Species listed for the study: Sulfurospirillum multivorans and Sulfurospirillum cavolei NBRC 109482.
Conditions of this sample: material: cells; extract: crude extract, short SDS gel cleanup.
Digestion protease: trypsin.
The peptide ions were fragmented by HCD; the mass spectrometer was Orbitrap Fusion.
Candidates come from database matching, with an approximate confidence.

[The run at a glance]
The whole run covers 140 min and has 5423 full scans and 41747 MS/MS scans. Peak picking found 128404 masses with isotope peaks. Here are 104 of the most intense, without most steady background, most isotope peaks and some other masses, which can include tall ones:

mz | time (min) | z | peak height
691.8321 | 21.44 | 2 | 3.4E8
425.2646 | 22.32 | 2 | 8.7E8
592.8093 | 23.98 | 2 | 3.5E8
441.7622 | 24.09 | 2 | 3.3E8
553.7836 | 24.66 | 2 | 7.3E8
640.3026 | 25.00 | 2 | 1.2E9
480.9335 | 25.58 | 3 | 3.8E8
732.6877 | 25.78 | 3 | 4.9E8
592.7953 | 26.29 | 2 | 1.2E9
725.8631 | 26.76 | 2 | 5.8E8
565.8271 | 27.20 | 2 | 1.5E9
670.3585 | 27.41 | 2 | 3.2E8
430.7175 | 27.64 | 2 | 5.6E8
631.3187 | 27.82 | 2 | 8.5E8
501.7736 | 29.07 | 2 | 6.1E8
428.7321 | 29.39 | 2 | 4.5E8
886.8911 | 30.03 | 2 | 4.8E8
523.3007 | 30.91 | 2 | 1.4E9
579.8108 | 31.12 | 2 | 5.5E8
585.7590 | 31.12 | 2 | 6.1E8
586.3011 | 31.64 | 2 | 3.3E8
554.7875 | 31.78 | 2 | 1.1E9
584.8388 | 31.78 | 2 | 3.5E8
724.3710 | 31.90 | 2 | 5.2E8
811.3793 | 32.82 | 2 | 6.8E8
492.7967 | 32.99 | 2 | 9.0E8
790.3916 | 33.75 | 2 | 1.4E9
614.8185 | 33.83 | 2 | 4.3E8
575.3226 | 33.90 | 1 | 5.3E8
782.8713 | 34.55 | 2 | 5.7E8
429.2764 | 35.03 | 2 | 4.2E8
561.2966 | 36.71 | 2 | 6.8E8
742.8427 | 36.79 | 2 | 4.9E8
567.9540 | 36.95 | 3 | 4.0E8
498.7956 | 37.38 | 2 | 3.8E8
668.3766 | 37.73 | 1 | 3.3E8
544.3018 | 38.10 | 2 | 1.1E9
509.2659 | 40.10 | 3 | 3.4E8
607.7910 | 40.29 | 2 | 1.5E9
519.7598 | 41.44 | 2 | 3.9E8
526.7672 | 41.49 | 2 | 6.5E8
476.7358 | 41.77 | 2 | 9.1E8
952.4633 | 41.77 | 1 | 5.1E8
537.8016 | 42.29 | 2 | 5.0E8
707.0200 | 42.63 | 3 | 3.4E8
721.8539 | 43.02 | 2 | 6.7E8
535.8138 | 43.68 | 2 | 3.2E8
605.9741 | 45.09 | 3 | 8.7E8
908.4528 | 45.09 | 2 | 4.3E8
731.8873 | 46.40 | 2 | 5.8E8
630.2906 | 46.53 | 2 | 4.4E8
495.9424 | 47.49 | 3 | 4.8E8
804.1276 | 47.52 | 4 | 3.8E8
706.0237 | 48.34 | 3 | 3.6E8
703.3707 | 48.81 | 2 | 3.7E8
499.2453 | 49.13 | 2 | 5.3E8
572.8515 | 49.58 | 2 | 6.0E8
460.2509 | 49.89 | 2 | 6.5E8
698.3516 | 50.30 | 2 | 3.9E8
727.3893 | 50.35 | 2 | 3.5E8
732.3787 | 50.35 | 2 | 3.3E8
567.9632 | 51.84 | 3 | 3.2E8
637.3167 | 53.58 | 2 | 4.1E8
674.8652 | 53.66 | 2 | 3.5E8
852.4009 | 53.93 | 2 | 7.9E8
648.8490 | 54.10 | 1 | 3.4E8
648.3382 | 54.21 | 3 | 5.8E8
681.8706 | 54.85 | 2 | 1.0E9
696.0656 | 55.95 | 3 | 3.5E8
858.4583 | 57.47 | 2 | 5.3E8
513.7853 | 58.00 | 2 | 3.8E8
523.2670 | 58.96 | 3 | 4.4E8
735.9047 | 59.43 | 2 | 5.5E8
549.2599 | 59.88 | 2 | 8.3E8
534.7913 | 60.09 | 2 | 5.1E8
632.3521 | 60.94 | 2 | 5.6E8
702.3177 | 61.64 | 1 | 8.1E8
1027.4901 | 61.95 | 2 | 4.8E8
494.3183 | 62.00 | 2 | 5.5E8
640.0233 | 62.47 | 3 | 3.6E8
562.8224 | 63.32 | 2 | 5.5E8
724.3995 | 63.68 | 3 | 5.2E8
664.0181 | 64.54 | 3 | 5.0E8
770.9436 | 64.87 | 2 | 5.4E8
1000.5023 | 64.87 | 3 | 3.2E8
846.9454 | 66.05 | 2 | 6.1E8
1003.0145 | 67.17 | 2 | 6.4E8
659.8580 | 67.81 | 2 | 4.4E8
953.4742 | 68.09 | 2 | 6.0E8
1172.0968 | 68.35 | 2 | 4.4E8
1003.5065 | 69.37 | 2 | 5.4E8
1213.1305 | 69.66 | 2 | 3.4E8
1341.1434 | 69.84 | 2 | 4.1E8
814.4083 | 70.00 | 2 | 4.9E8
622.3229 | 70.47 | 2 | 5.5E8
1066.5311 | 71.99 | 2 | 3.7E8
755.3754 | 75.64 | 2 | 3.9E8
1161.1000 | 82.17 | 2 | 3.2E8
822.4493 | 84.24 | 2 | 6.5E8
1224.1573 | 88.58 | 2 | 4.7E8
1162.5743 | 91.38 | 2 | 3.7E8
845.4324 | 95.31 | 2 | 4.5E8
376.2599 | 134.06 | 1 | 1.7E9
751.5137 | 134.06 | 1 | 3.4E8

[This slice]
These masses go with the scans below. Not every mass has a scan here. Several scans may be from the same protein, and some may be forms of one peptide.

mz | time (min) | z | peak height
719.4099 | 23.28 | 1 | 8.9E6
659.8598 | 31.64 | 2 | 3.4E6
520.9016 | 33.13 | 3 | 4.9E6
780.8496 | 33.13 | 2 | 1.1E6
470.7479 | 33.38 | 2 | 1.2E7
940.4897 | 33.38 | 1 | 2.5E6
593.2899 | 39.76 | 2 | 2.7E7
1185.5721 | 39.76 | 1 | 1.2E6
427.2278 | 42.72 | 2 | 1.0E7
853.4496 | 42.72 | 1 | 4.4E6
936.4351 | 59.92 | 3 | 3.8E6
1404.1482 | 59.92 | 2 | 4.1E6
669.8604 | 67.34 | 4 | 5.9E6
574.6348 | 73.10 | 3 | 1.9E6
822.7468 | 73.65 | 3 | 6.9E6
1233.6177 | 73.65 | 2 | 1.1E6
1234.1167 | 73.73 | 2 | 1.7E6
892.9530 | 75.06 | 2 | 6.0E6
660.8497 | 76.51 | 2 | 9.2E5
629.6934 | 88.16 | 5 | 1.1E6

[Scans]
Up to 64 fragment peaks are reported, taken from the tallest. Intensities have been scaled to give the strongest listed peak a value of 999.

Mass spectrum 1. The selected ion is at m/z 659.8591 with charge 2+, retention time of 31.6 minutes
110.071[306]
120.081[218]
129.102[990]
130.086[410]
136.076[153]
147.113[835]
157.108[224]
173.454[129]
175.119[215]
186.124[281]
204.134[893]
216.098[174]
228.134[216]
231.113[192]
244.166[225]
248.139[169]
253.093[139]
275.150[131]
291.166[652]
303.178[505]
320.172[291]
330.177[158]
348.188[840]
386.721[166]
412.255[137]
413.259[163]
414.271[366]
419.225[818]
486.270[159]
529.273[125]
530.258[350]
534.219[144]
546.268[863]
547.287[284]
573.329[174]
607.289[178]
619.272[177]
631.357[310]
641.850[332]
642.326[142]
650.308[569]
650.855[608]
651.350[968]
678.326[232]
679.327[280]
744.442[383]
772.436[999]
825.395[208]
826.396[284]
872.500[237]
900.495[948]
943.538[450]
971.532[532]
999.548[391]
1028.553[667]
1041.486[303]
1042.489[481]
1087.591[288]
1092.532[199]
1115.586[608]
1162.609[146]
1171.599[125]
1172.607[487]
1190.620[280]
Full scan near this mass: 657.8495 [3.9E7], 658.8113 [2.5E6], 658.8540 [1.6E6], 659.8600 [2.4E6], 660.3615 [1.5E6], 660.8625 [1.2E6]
Assigned peaks:
- y1 +K, 147.113
- y2 +G, 204.134
- y3 +S, 291.166
- y4 +G, 348.188
- y5 +A, 419.225
- y6 +Q, 547.287
- y10, 999.548
- y11 +Y, 1162.609
- b2 +RY, 320.172
- b4 +PE, 546.268
- b6 +II, 772.436
- b6++, 386.721
- b7 +Q, 900.495
- b8 +A, 971.532
- b8++, 486.270
- b9 +G, 1028.553
- b10 +S, 1115.586
- b11 +G, 1172.607
- y1-H2O, 129.102
- y1-NH3, 130.086
- y2-H2O, 186.124
- y4-H2O, 330.177
- y6-H2O, 529.273
- y6-NH3, 530.258
- b5-NH3, 642.326
- a6, 744.442
- a7, 872.500
- a8, 943.538
- a10, 1087.591
- prec-H2O++, 650.855
- prec-NH3++, 651.350
- int(AGS), 216.098
- imm. Y, 136.076
Proposed sequence: RYPEIIQAGSGK [very high]

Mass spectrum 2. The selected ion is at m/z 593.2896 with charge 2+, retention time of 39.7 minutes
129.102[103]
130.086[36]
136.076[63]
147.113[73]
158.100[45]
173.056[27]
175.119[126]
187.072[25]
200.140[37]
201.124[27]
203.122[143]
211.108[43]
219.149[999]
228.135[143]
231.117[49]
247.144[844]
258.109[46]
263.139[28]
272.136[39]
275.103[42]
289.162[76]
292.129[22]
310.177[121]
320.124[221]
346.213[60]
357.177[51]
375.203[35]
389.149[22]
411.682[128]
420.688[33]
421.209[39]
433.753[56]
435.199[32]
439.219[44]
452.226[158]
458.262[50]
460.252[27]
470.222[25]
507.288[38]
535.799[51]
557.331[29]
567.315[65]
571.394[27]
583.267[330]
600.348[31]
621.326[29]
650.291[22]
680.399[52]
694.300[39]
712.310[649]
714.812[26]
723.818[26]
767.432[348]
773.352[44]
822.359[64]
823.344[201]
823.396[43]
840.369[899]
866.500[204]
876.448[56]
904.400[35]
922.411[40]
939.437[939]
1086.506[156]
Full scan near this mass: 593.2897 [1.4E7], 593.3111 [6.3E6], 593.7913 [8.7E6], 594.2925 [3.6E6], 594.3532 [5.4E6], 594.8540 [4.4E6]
Assigned peaks:
- y1 +R, 175.119
- y2 +N, 289.162
- y3 +Y, 452.226
- y4 +M, 583.267
- y5 +E, 712.310
- y6 +Q, 840.369
- y6++, 420.688
- y7 +V, 939.437
- y7++, 470.222
- y8 +F, 1086.506
- b2 +VF, 247.144
- b3 +V, 346.213
- y2-NH3, 272.136
- y3-NH3, 435.199
- y5-H2O, 694.300
- y6-H2O, 822.359
- y6-NH3, 823.344
- y6-H2O++, 411.682
- y7-NH3, 922.411
- a2, 219.149
- int(VQ-CO), 200.140
- int(VQ), 228.135
- int(QE), 258.109
- int(VQE), 357.177
- int(FVQ), 375.203
- int(QEM), 389.149
- imm. Y, 136.076
Proposed sequence: VFVQEMYNR [very high]
Probably mixed in: DGFVSLKEYK (2+, m/z 593.31): y1 147.113, b2 173.056, y2 310.177, b3 320.124, y3 439.219, y4 567.315, y5 680.399, y6 767.432, y7 866.500, b8 876.448

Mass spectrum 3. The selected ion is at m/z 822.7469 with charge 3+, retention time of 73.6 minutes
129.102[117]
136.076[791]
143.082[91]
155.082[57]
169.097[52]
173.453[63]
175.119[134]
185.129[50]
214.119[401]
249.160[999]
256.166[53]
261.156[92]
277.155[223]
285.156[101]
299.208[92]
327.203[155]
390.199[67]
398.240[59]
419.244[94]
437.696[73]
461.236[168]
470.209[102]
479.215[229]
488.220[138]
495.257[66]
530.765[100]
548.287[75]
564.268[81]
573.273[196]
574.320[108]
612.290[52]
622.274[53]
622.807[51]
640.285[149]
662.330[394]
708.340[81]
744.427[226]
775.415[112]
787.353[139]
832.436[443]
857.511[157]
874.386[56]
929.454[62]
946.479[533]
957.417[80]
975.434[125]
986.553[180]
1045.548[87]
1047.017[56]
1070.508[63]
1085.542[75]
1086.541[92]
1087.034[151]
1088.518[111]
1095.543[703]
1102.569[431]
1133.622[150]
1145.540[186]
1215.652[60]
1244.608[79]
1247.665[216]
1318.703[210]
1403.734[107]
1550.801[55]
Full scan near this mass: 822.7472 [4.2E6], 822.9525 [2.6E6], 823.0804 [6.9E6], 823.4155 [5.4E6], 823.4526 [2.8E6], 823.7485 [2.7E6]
Assigned peaks:
- y1 +R, 175.119
- y3 +MI, 419.244
- y4 +E, 548.287
- y5 +N, 662.330
- y6 +I, 775.415
- y7 +G, 832.436
- y8 +N, 946.479
- y9 +V, 1045.548
- y10 +G, 1102.569
- y11 +I, 1215.652
- y13 +ST, 1403.734
- y14 +F, 1550.801
- y19++, 1047.017
- y20++ +P, 1095.543
- b2 +YL, 277.155
- y8-NH3, 929.454
- y10-NH3, 1085.542
- y20-H2O++, 1086.541
- y20-NH3++, 1087.034
- a2, 249.160
- int(PG), 155.082
- int(NGI), 285.156
- int(INEM), 488.220
- int(PGFNSH), 640.285
- imm. Y, 136.076
Proposed sequence: YLPGFNSHFSTIGVNGINEMIR [very high]
Probably mixed in: AAALANFELGLLAENK (2+, m/z 822.95): b2 143.082, b3 214.119, y2 261.156, b4 327.203, y3 390.199, b5 398.240, y4 461.236, y5 574.320, y7 744.427, y8 857.511, y9 986.553, y10 1133.622, y11 1247.665, y12 1318.703

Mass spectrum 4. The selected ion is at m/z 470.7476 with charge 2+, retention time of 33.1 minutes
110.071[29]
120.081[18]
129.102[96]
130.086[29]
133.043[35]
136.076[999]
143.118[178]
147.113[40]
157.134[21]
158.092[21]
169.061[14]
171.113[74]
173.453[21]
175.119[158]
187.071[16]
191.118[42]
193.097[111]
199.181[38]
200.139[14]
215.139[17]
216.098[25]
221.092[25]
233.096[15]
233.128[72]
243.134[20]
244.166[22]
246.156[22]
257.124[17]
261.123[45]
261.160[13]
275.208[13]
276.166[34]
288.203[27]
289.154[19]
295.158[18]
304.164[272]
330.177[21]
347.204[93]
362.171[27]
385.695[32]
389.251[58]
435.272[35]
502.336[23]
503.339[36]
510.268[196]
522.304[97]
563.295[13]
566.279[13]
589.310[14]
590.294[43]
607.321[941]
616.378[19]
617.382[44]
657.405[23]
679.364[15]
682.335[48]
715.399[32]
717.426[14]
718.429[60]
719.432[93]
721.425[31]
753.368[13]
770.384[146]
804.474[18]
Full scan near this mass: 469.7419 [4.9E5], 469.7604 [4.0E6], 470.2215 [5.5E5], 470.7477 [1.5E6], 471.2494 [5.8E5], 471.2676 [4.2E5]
Assigned peaks:
- y1 +R, 175.119
- y2 +A, 246.156
- y3 +T, 347.204
- y4 +Y, 510.268
- y5 +P, 607.321
- y5++, 304.164
- y6 +Y, 770.384
- y6++, 385.695
- b2 +GL, 171.113
- y1-NH3, 158.092
- y3-NH3, 330.177
- y5-H2O, 589.310
- y5-NH3, 590.294
- y5-H2O++, 295.158
- a2, 143.118
- int(YP-CO), 233.128
- int(YP), 261.123
- int(PYT), 362.171
- imm. Y, 136.076
Proposed sequence: GLYPYTAR [very high]

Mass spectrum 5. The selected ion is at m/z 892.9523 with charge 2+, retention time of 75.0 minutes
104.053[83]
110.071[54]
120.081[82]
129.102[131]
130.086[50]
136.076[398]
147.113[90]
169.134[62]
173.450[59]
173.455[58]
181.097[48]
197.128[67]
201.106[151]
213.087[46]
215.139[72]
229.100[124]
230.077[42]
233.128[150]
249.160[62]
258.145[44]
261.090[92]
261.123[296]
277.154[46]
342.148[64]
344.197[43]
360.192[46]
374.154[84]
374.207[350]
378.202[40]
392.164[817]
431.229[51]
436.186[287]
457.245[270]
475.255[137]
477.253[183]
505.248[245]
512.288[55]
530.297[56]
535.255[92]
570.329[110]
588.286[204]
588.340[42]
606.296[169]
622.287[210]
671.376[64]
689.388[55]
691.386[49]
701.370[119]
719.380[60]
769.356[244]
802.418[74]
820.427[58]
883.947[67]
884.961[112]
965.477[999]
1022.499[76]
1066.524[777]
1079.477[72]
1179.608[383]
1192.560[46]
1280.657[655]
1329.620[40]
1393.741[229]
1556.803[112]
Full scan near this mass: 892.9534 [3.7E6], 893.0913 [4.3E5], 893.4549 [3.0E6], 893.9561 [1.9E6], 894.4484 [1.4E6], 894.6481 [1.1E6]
Assigned peaks:
- y1 +K, 147.113
- y3 +C(cam)E, 436.186
- y4 +V, 535.255
- y5 +S, 622.287
- y6 +F, 769.356
- y8 +PV, 965.477
- y9 +T, 1066.524
- y10 +I, 1179.608
- y11 +T, 1280.657
- y12 +L, 1393.741
- y13 +Y, 1556.803
- b2 +MP, 229.100
- b3 +Y, 392.164
- b4 +L, 505.248
- b5 +T, 606.296
- b6 +I, 719.380
- b7 +T, 820.427
- y1-H2O, 129.102
- y1-NH3, 130.086
- y2-H2O, 258.145
- b3-H2O, 374.154
- b5-H2O, 588.286
- b6-H2O, 701.370
- b7-H2O, 802.418
- a2, 201.106
- a4, 477.253
- a6, 691.386
- prec-H2O++, 883.947
- int(PV-CO), 169.134
- int(PV), 197.128
- int(LT), 215.139
- int(PY-CO), 233.128
- int(YL-CO), 249.160
- int(PY), 261.123
- int(YL), 277.154
- int(PVF), 344.197
- int(YLT-H2O), 360.192
- int(PYL), 374.207
- int(YLT), 378.202
- int(PVFS), 431.229
- int(PYLT), 475.255
- int(PVFSV), 530.297
- int(PYLTI), 588.340
- int(PYLTIT), 689.388
- imm. M, 104.053
- imm. F, 120.081
- imm. Y, 136.076
Proposed sequence: MPYLTITPVFSVC(cam)EK [very high]

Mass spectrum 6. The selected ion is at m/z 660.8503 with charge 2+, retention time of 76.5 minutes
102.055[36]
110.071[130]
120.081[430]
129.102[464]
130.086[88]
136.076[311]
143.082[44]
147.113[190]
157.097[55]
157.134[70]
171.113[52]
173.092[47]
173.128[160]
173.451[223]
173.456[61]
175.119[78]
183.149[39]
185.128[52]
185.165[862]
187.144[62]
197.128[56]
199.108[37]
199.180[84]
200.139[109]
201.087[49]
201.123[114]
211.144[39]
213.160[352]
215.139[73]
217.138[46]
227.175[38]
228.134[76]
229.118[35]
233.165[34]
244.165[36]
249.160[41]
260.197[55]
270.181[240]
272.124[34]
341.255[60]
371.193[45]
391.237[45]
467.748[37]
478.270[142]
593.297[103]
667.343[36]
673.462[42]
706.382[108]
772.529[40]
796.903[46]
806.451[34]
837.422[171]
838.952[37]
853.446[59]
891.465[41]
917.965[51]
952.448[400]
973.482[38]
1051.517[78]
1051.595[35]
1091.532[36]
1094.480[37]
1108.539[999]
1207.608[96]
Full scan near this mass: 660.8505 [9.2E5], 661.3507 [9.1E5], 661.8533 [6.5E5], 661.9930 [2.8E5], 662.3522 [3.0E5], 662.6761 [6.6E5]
Assigned peaks:
- y1 +K, 147.113
- y2 +L, 260.197
- y3 +M, 391.237
- y4 +S, 478.270
- y5 +D, 593.297
- y6 +L, 706.382
- y7 +M, 837.422
- y8 +D, 952.448
- y9 +V, 1051.517
- y10 +G, 1108.539
- y11 +V, 1207.608
- b2 +IV, 213.160
- b3 +G, 270.181
- y1-H2O, 129.102
- y1-NH3, 130.086
- a2, 185.165
- int(VG), 157.097
- int(LD-CO), 201.123
- int(LD), 229.118
- int(GVD), 272.124
- int(VGVD), 371.193
Proposed sequence: IVGVDMLDSMLK [very high]

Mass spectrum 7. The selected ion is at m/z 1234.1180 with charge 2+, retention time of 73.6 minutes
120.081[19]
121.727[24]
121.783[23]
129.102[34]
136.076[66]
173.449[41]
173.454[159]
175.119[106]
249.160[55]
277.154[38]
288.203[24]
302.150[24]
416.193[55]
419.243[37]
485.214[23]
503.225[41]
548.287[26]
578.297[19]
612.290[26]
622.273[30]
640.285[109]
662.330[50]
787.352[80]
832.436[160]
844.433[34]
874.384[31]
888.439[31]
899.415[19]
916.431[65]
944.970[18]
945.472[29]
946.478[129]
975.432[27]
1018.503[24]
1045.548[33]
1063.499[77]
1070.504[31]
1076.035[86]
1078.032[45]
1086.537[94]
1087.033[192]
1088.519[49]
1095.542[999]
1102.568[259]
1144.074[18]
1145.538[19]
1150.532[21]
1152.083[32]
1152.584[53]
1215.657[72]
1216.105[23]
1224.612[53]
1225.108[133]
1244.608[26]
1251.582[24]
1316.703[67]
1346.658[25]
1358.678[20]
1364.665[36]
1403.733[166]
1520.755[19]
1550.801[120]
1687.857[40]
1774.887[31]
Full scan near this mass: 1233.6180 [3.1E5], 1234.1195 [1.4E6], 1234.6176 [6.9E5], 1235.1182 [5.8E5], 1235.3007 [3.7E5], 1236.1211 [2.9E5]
Assigned peaks:
- y1 +R, 175.119
- y2 +I, 288.203
- y3 +M, 419.243
- y4 +E, 548.287
- y5 +N, 662.330
- y7 +GI, 832.436
- y8 +N, 946.478
- y9 +V, 1045.548
- y10 +G, 1102.568
- y11 +I, 1215.657
- y12 +T, 1316.703
- y13 +S, 1403.733
- y14 +F, 1550.801
- y15 +H, 1687.857
- y15++, 844.433
- y16 +S, 1774.887
- y17++ +N, 944.970
- y18++ +F, 1018.503
- y20++ +PG, 1095.542
- y21++ +L, 1152.083
- b2 +YL, 277.154
- b5 +PGF, 578.297
- b8 +NSH, 916.431
- b9 +F, 1063.499
- b10 +S, 1150.532
- b11 +T, 1251.582
- b12 +I, 1364.665
- b14 +GV, 1520.755
- y20-H2O++, 1086.537
- y20-NH3++, 1087.033
- b12-H2O, 1346.658
- a2, 249.160
- a8, 888.439
- prec-H2O++, 1224.612
- prec-NH3++, 1225.108
- int(PGF), 302.150
- int(PGFN), 416.193
- int(PGFNS), 503.225
- int(PGFNSH), 640.285
- imm. F, 120.081
- imm. Y, 136.076
- y17++ M+1, 945.472
- y21++ M+1, 1152.584
Proposed sequence: YLPGFNSHFSTIGVNGINEMIR at M+1 [very high]

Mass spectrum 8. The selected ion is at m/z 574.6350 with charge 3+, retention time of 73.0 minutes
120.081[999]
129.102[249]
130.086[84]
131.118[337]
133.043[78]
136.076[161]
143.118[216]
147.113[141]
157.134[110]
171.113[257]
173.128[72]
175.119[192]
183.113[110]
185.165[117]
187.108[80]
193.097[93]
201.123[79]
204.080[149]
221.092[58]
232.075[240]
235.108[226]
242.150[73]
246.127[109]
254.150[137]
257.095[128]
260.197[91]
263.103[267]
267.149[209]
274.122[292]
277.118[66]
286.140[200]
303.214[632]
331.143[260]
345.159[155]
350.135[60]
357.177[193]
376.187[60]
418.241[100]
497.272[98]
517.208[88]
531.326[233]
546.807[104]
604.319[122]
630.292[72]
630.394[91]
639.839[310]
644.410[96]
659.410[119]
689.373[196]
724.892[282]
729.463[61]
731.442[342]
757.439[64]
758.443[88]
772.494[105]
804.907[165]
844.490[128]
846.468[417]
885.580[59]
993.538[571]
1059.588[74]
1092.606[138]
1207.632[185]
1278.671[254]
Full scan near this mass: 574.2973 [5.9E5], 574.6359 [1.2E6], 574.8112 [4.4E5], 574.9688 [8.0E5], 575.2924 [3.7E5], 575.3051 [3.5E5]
Assigned peaks:
- y1 +R, 175.119
- y2 +K, 303.214
- y3 +D, 418.241
- y4 +L, 531.326
- y5 +L, 644.410
- y6 +S, 731.442
- y7 +D, 846.468
- y8 +F, 993.538
- y8++, 497.272
- y9 +V, 1092.606
- y9++, 546.807
- y10 +D, 1207.632
- y10++, 604.319
- y11 +A, 1278.671
- y11++, 639.839
- y12++ +V, 689.373
- y13++ +A, 724.892
- y14++ +C(cam), 804.907
- b2 +IC(cam), 274.122
- b3 +A, 345.159
- b6 +VAD, 630.292
- a2, 246.127
- int(AV-CO), 143.118
- int(AV), 171.113
- int(SL-CO), 173.128
- int(SL-H2O), 183.113
- int(SL), 201.123
- int(C(cam)A-CO), 204.080
- int(C(cam)A), 232.075
- int(FD-CO), 235.108
- int(AVA), 242.150
- int(FD), 263.103
- int(VAD), 286.140
- int(C(cam)AV), 331.143
- int(FDS), 350.135
- int(AVAD), 357.177
- imm. F, 120.081
- imm. C(cam), 133.043
Proposed sequence: IC(cam)AVADVFDSLLDKR [very high]

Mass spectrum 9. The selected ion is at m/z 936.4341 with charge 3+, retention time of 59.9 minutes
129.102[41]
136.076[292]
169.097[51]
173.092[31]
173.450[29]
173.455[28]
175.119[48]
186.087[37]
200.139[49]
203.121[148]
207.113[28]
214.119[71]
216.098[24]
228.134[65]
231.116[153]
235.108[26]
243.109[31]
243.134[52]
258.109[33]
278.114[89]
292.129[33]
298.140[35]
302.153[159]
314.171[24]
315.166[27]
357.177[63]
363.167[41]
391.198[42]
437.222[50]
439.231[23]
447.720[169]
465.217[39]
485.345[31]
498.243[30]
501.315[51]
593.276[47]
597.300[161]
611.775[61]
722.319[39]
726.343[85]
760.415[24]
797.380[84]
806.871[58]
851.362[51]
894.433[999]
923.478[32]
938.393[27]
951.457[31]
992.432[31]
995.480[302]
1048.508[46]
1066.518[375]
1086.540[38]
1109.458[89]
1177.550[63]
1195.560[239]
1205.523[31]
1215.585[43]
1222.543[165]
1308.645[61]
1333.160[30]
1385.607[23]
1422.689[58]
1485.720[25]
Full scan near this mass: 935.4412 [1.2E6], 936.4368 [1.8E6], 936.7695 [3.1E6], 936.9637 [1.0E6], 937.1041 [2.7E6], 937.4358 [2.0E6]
Assigned peaks:
- y1 +R, 175.119
- y3 +TY, 439.231
- y5 +GT, 597.300
- y6 +E, 726.343
- y7 +A, 797.380
- y8 +P, 894.433
- y8++, 447.720
- y9 +T, 995.480
- y9++, 498.243
- y10 +A, 1066.518
- y11 +E, 1195.560
- y12 +L, 1308.645
- y13 +N, 1422.689
- b2 +MV, 231.116
- b3 +A, 302.153
- b4 +Y, 465.217
- b5 +Q, 593.276
- b6 +E, 722.319
- b7 +E, 851.362
- b8 +S, 938.393
- b10 +GN, 1109.458
- b11 +L, 1222.543
- b12 +Y, 1385.607
- y10-H2O, 1048.508
- y11-H2O, 1177.550
- b11-NH3, 1205.523
- a2, 203.121
- a4, 437.222
- int(PA), 169.097
- int(AT), 173.092
- int(NL-CO), 200.139
- int(AY-CO), 207.113
- int(NL), 228.134
- int(AY), 235.108
- int(LE), 243.134
- int(QE), 258.109
- int(YN), 278.114
- int(YQ), 292.129
- int(PAE), 298.140
- int(LEA), 314.171
- int(NLE), 357.177
- int(AYQ), 363.167
- int(NLY), 391.198
- imm. Y, 136.076
Proposed sequence: MVAYQEESGNLYNLEATPAEGTTYR [very high]

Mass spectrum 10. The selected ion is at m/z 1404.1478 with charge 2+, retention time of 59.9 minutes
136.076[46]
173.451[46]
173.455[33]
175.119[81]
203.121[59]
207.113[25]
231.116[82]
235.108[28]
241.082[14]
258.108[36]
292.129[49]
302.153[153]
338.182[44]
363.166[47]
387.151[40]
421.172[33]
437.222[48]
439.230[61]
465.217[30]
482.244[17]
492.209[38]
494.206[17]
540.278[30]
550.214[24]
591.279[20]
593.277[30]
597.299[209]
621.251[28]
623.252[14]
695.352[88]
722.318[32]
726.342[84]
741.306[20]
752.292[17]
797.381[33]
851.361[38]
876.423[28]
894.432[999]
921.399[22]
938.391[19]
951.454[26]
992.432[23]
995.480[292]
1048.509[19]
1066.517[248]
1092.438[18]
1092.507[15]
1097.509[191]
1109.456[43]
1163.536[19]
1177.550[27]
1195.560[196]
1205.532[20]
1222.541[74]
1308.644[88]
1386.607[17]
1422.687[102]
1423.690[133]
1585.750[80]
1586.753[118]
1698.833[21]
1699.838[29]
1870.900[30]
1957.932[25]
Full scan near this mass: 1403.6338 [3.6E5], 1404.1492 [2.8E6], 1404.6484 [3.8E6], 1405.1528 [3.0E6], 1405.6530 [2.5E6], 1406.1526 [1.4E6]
Same neutral mass as scan 9, at another charge and at about the same time. Shared peaks include that scan's y6, y7, y8, y9, y10, y11, y12 and y13.
Assigned peaks:
- y1 +R, 175.119
- y2 +Y, 338.182
- y3 +T, 439.230
- y4 +T, 540.278
- y5 +G, 597.299
- y6 +E, 726.342
- y7 +A, 797.381
- y8 +P, 894.432
- y9 +T, 995.480
- y10 +A, 1066.517
- y11 +E, 1195.560
- y12 +L, 1308.644
- y13 +N, 1422.687
- y14 +Y, 1585.750
- y15 +L, 1698.833
- b2 +MV, 231.116
- b3 +A, 302.153
- b4 +Y, 465.217
- b5 +Q, 593.277
- b6 +E, 722.318
- b7 +E, 851.361
- b8 +S, 938.391
- b10 +GN, 1109.456
- b11 +L, 1222.541
- y8-H2O, 876.423
- y10-H2O, 1048.509
- y11-H2O, 1177.550
- y21-NH3++, 1163.536
- b10-NH3, 1092.438
- a2, 203.121
- a4, 437.222
- int(AY-CO), 207.113
- int(AY), 235.108
- int(QE), 258.108
- int(YQ), 292.129
- int(AYQ), 363.166
- int(QEE), 387.151
- int(YQE), 421.172
- int(AYQE), 492.209
- int(YQEE), 550.214
- imm. Y, 136.076
- y13 M+1, 1423.690
- y14 M+1, 1586.753
- y15 M+1, 1699.838
Proposed sequence: MVAYQEESGNLYNLEATPAEGTTYR [very high]

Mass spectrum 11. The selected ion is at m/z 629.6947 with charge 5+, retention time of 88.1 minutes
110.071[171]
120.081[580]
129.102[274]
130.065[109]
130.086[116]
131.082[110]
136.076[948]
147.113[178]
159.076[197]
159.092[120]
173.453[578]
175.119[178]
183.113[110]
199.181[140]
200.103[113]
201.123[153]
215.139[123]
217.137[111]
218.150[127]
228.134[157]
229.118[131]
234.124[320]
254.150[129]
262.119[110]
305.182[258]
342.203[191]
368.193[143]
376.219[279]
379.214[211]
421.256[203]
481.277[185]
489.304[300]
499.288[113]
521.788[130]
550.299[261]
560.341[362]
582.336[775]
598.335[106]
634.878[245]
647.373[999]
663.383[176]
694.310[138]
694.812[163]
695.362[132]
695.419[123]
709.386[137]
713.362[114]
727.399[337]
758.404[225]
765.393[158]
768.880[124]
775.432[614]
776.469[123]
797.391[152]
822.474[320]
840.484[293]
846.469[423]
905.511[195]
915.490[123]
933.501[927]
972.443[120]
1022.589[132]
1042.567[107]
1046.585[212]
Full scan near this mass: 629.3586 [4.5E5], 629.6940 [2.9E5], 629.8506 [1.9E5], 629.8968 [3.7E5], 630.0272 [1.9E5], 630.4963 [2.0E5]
Assigned peaks:
- y1 +R, 175.119
- y3 +FV, 421.256
- y4 +E, 550.299
- y5 +L, 663.383
- y6 +I, 776.469
- y7 +E, 905.511
- y8 +H, 1042.567
- y8++, 521.788
- y11++ +EFA, 695.362
- y12++ +M(ox), 768.880
- y13++ +G, 797.391
- b2 +NF, 262.119
- b12++, 694.310
- y13-CH4SO++, 765.393
- a2, 234.124
- imm. H, 110.071
- imm. F, 120.081
- imm. Y, 136.076
- b12++ M+1, 694.812
Proposed sequence: NFTDDKHTIADEYGM(ox)EFAHEILEFVR at M+1 [high]

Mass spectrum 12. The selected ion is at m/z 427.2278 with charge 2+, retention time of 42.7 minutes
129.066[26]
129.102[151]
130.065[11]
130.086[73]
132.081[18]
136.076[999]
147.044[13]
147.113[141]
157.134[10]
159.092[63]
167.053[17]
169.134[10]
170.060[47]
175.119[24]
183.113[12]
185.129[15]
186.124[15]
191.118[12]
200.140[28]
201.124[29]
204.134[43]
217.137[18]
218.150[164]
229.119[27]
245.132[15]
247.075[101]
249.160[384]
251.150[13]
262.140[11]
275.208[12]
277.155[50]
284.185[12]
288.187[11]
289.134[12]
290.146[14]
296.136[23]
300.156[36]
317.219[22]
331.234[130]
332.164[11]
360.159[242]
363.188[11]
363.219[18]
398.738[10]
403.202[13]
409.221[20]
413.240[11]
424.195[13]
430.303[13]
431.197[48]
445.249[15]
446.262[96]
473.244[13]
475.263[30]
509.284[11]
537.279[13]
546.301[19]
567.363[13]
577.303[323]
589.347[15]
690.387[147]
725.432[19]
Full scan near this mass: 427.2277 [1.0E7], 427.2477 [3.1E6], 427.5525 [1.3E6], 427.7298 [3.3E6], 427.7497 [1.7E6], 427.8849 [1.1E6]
Assigned peaks:
- y1 +K, 147.113
- y2 +A, 218.150
- y3 +L, 331.234
- y4 +D, 446.262
- y5 +M, 577.303
- y6 +L, 690.387
- b2 +YL, 277.155
- y1-H2O, 129.102
- y1-NH3, 130.086
- y2-H2O, 200.140
- y2-NH3, 201.124
- a2, 249.160
- int(LA-CO), 157.134
- int(LA), 185.129
- int(LM-CO), 217.137
- int(DL), 229.119
- int(LM), 245.132
- int(MD), 247.075
- int(DLA), 300.156
- int(LMD), 360.159
- int(MDLA), 431.197
- int(LMDL), 473.244
- imm. Y, 136.076
Proposed sequence: YLMDLAK [very high]

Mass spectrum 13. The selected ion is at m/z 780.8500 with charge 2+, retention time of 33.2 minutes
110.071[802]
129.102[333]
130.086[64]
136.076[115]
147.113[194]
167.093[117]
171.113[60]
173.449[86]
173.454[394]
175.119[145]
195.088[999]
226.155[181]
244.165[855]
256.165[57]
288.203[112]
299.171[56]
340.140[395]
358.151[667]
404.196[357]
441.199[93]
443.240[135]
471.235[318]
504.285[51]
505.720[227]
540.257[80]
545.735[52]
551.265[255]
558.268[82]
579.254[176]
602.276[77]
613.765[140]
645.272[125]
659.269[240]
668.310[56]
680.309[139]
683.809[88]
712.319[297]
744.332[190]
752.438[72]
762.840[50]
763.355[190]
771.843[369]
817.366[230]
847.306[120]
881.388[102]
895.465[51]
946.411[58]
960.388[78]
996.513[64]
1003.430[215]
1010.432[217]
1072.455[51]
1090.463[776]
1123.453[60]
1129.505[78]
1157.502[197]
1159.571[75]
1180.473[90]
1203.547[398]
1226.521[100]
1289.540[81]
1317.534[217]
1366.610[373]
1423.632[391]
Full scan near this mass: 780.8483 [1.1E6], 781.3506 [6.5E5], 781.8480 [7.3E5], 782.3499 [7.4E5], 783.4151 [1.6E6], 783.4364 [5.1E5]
Assigned peaks:
- y1 +K, 147.113
- y2 +P, 244.165
- y3 +C(cam), 404.196
- y4 +F, 551.265
- y5 +E, 680.309
- y6 +H, 817.366
- y7 +E, 946.411
- y8 +G, 1003.430
- y9 +S, 1090.463
- y9++, 545.735
- y10 +I, 1203.547
- y10++, 602.276
- y11 +Y, 1366.610
- y11++, 683.809
- y12 +G, 1423.632
- y12++, 712.319
- b2 +HG, 195.088
- b3 +Y, 358.151
- b4 +I, 471.235
- b5 +S, 558.268
- b7 +GE, 744.332
- b8 +H, 881.388
- b8++, 441.199
- b9 +E, 1010.432
- b9++, 505.720
- b10 +F, 1157.502
- b10++, 579.254
- b11 +C(cam), 1317.534
- b11++, 659.269
- y1-H2O, 129.102
- y1-NH3, 130.086
- y2-H2O, 226.155
- y9-H2O, 1072.455
- b3-H2O, 340.140
- b5-H2O, 540.257
- a2, 167.093
- a4, 443.240
- a10, 1129.505
- a11, 1289.540
- prec-H2O++, 771.843
- imm. H, 110.071
- imm. Y, 136.076
Proposed sequence: HGYISGEHEFC(cam)PK [very high]

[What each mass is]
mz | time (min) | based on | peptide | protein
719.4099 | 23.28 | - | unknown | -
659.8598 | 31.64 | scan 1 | RYPEIIQAGSGK | nrdD
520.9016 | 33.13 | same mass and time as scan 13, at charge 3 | HGYISGEHEFC(cam)PK | nrdD
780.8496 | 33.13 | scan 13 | HGYISGEHEFC(cam)PK | nrdD
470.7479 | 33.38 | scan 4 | GLYPYTAR | nrdD
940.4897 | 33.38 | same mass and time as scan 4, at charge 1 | GLYPYTAR | nrdD
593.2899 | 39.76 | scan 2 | VFVQEMYNR | nrdD
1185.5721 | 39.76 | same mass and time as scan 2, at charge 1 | VFVQEMYNR | nrdD
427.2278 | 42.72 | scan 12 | YLMDLAK | nrdD
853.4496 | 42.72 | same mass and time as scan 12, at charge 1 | YLMDLAK | nrdD
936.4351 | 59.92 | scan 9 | MVAYQEESGNLYNLEATPAEGTTYR | nrdD
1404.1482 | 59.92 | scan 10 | MVAYQEESGNLYNLEATPAEGTTYR | nrdD
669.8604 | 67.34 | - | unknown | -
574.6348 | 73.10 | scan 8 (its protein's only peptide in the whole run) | IC(cam)AVADVFDSLLDKR | Response regulator (A0AA86AMY5) (rests on one peptide)
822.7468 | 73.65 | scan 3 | YLPGFNSHFSTIGVNGINEMIR | nrdD
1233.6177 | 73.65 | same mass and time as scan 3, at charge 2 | YLPGFNSHFSTIGVNGINEMIR | nrdD
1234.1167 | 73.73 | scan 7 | YLPGFNSHFSTIGVNGINEMIR at M+1 | nrdD
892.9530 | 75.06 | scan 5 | MPYLTITPVFSVC(cam)EK | nrdD
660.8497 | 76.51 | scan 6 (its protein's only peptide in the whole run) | IVGVDMLDSMLK | Methyltransferase (A0AA86DXL6) (rests on one peptide)
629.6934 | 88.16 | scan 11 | NFTDDKHTIADEYGM(ox)EFAHEILEFVR at M+1 | nrdD

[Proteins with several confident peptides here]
- Scans 1, 2, 3, 4, 5, 7, 9, 10, 11, 12 and 13: 9 peptides of Ribonucleotide reductase of class III (Anaerobic), large subunit (nrdD, A0AA86AIQ1). These scans cover residues 470-476, 484-548, 551-575, 583-594 and 659-686 of its 701 residues.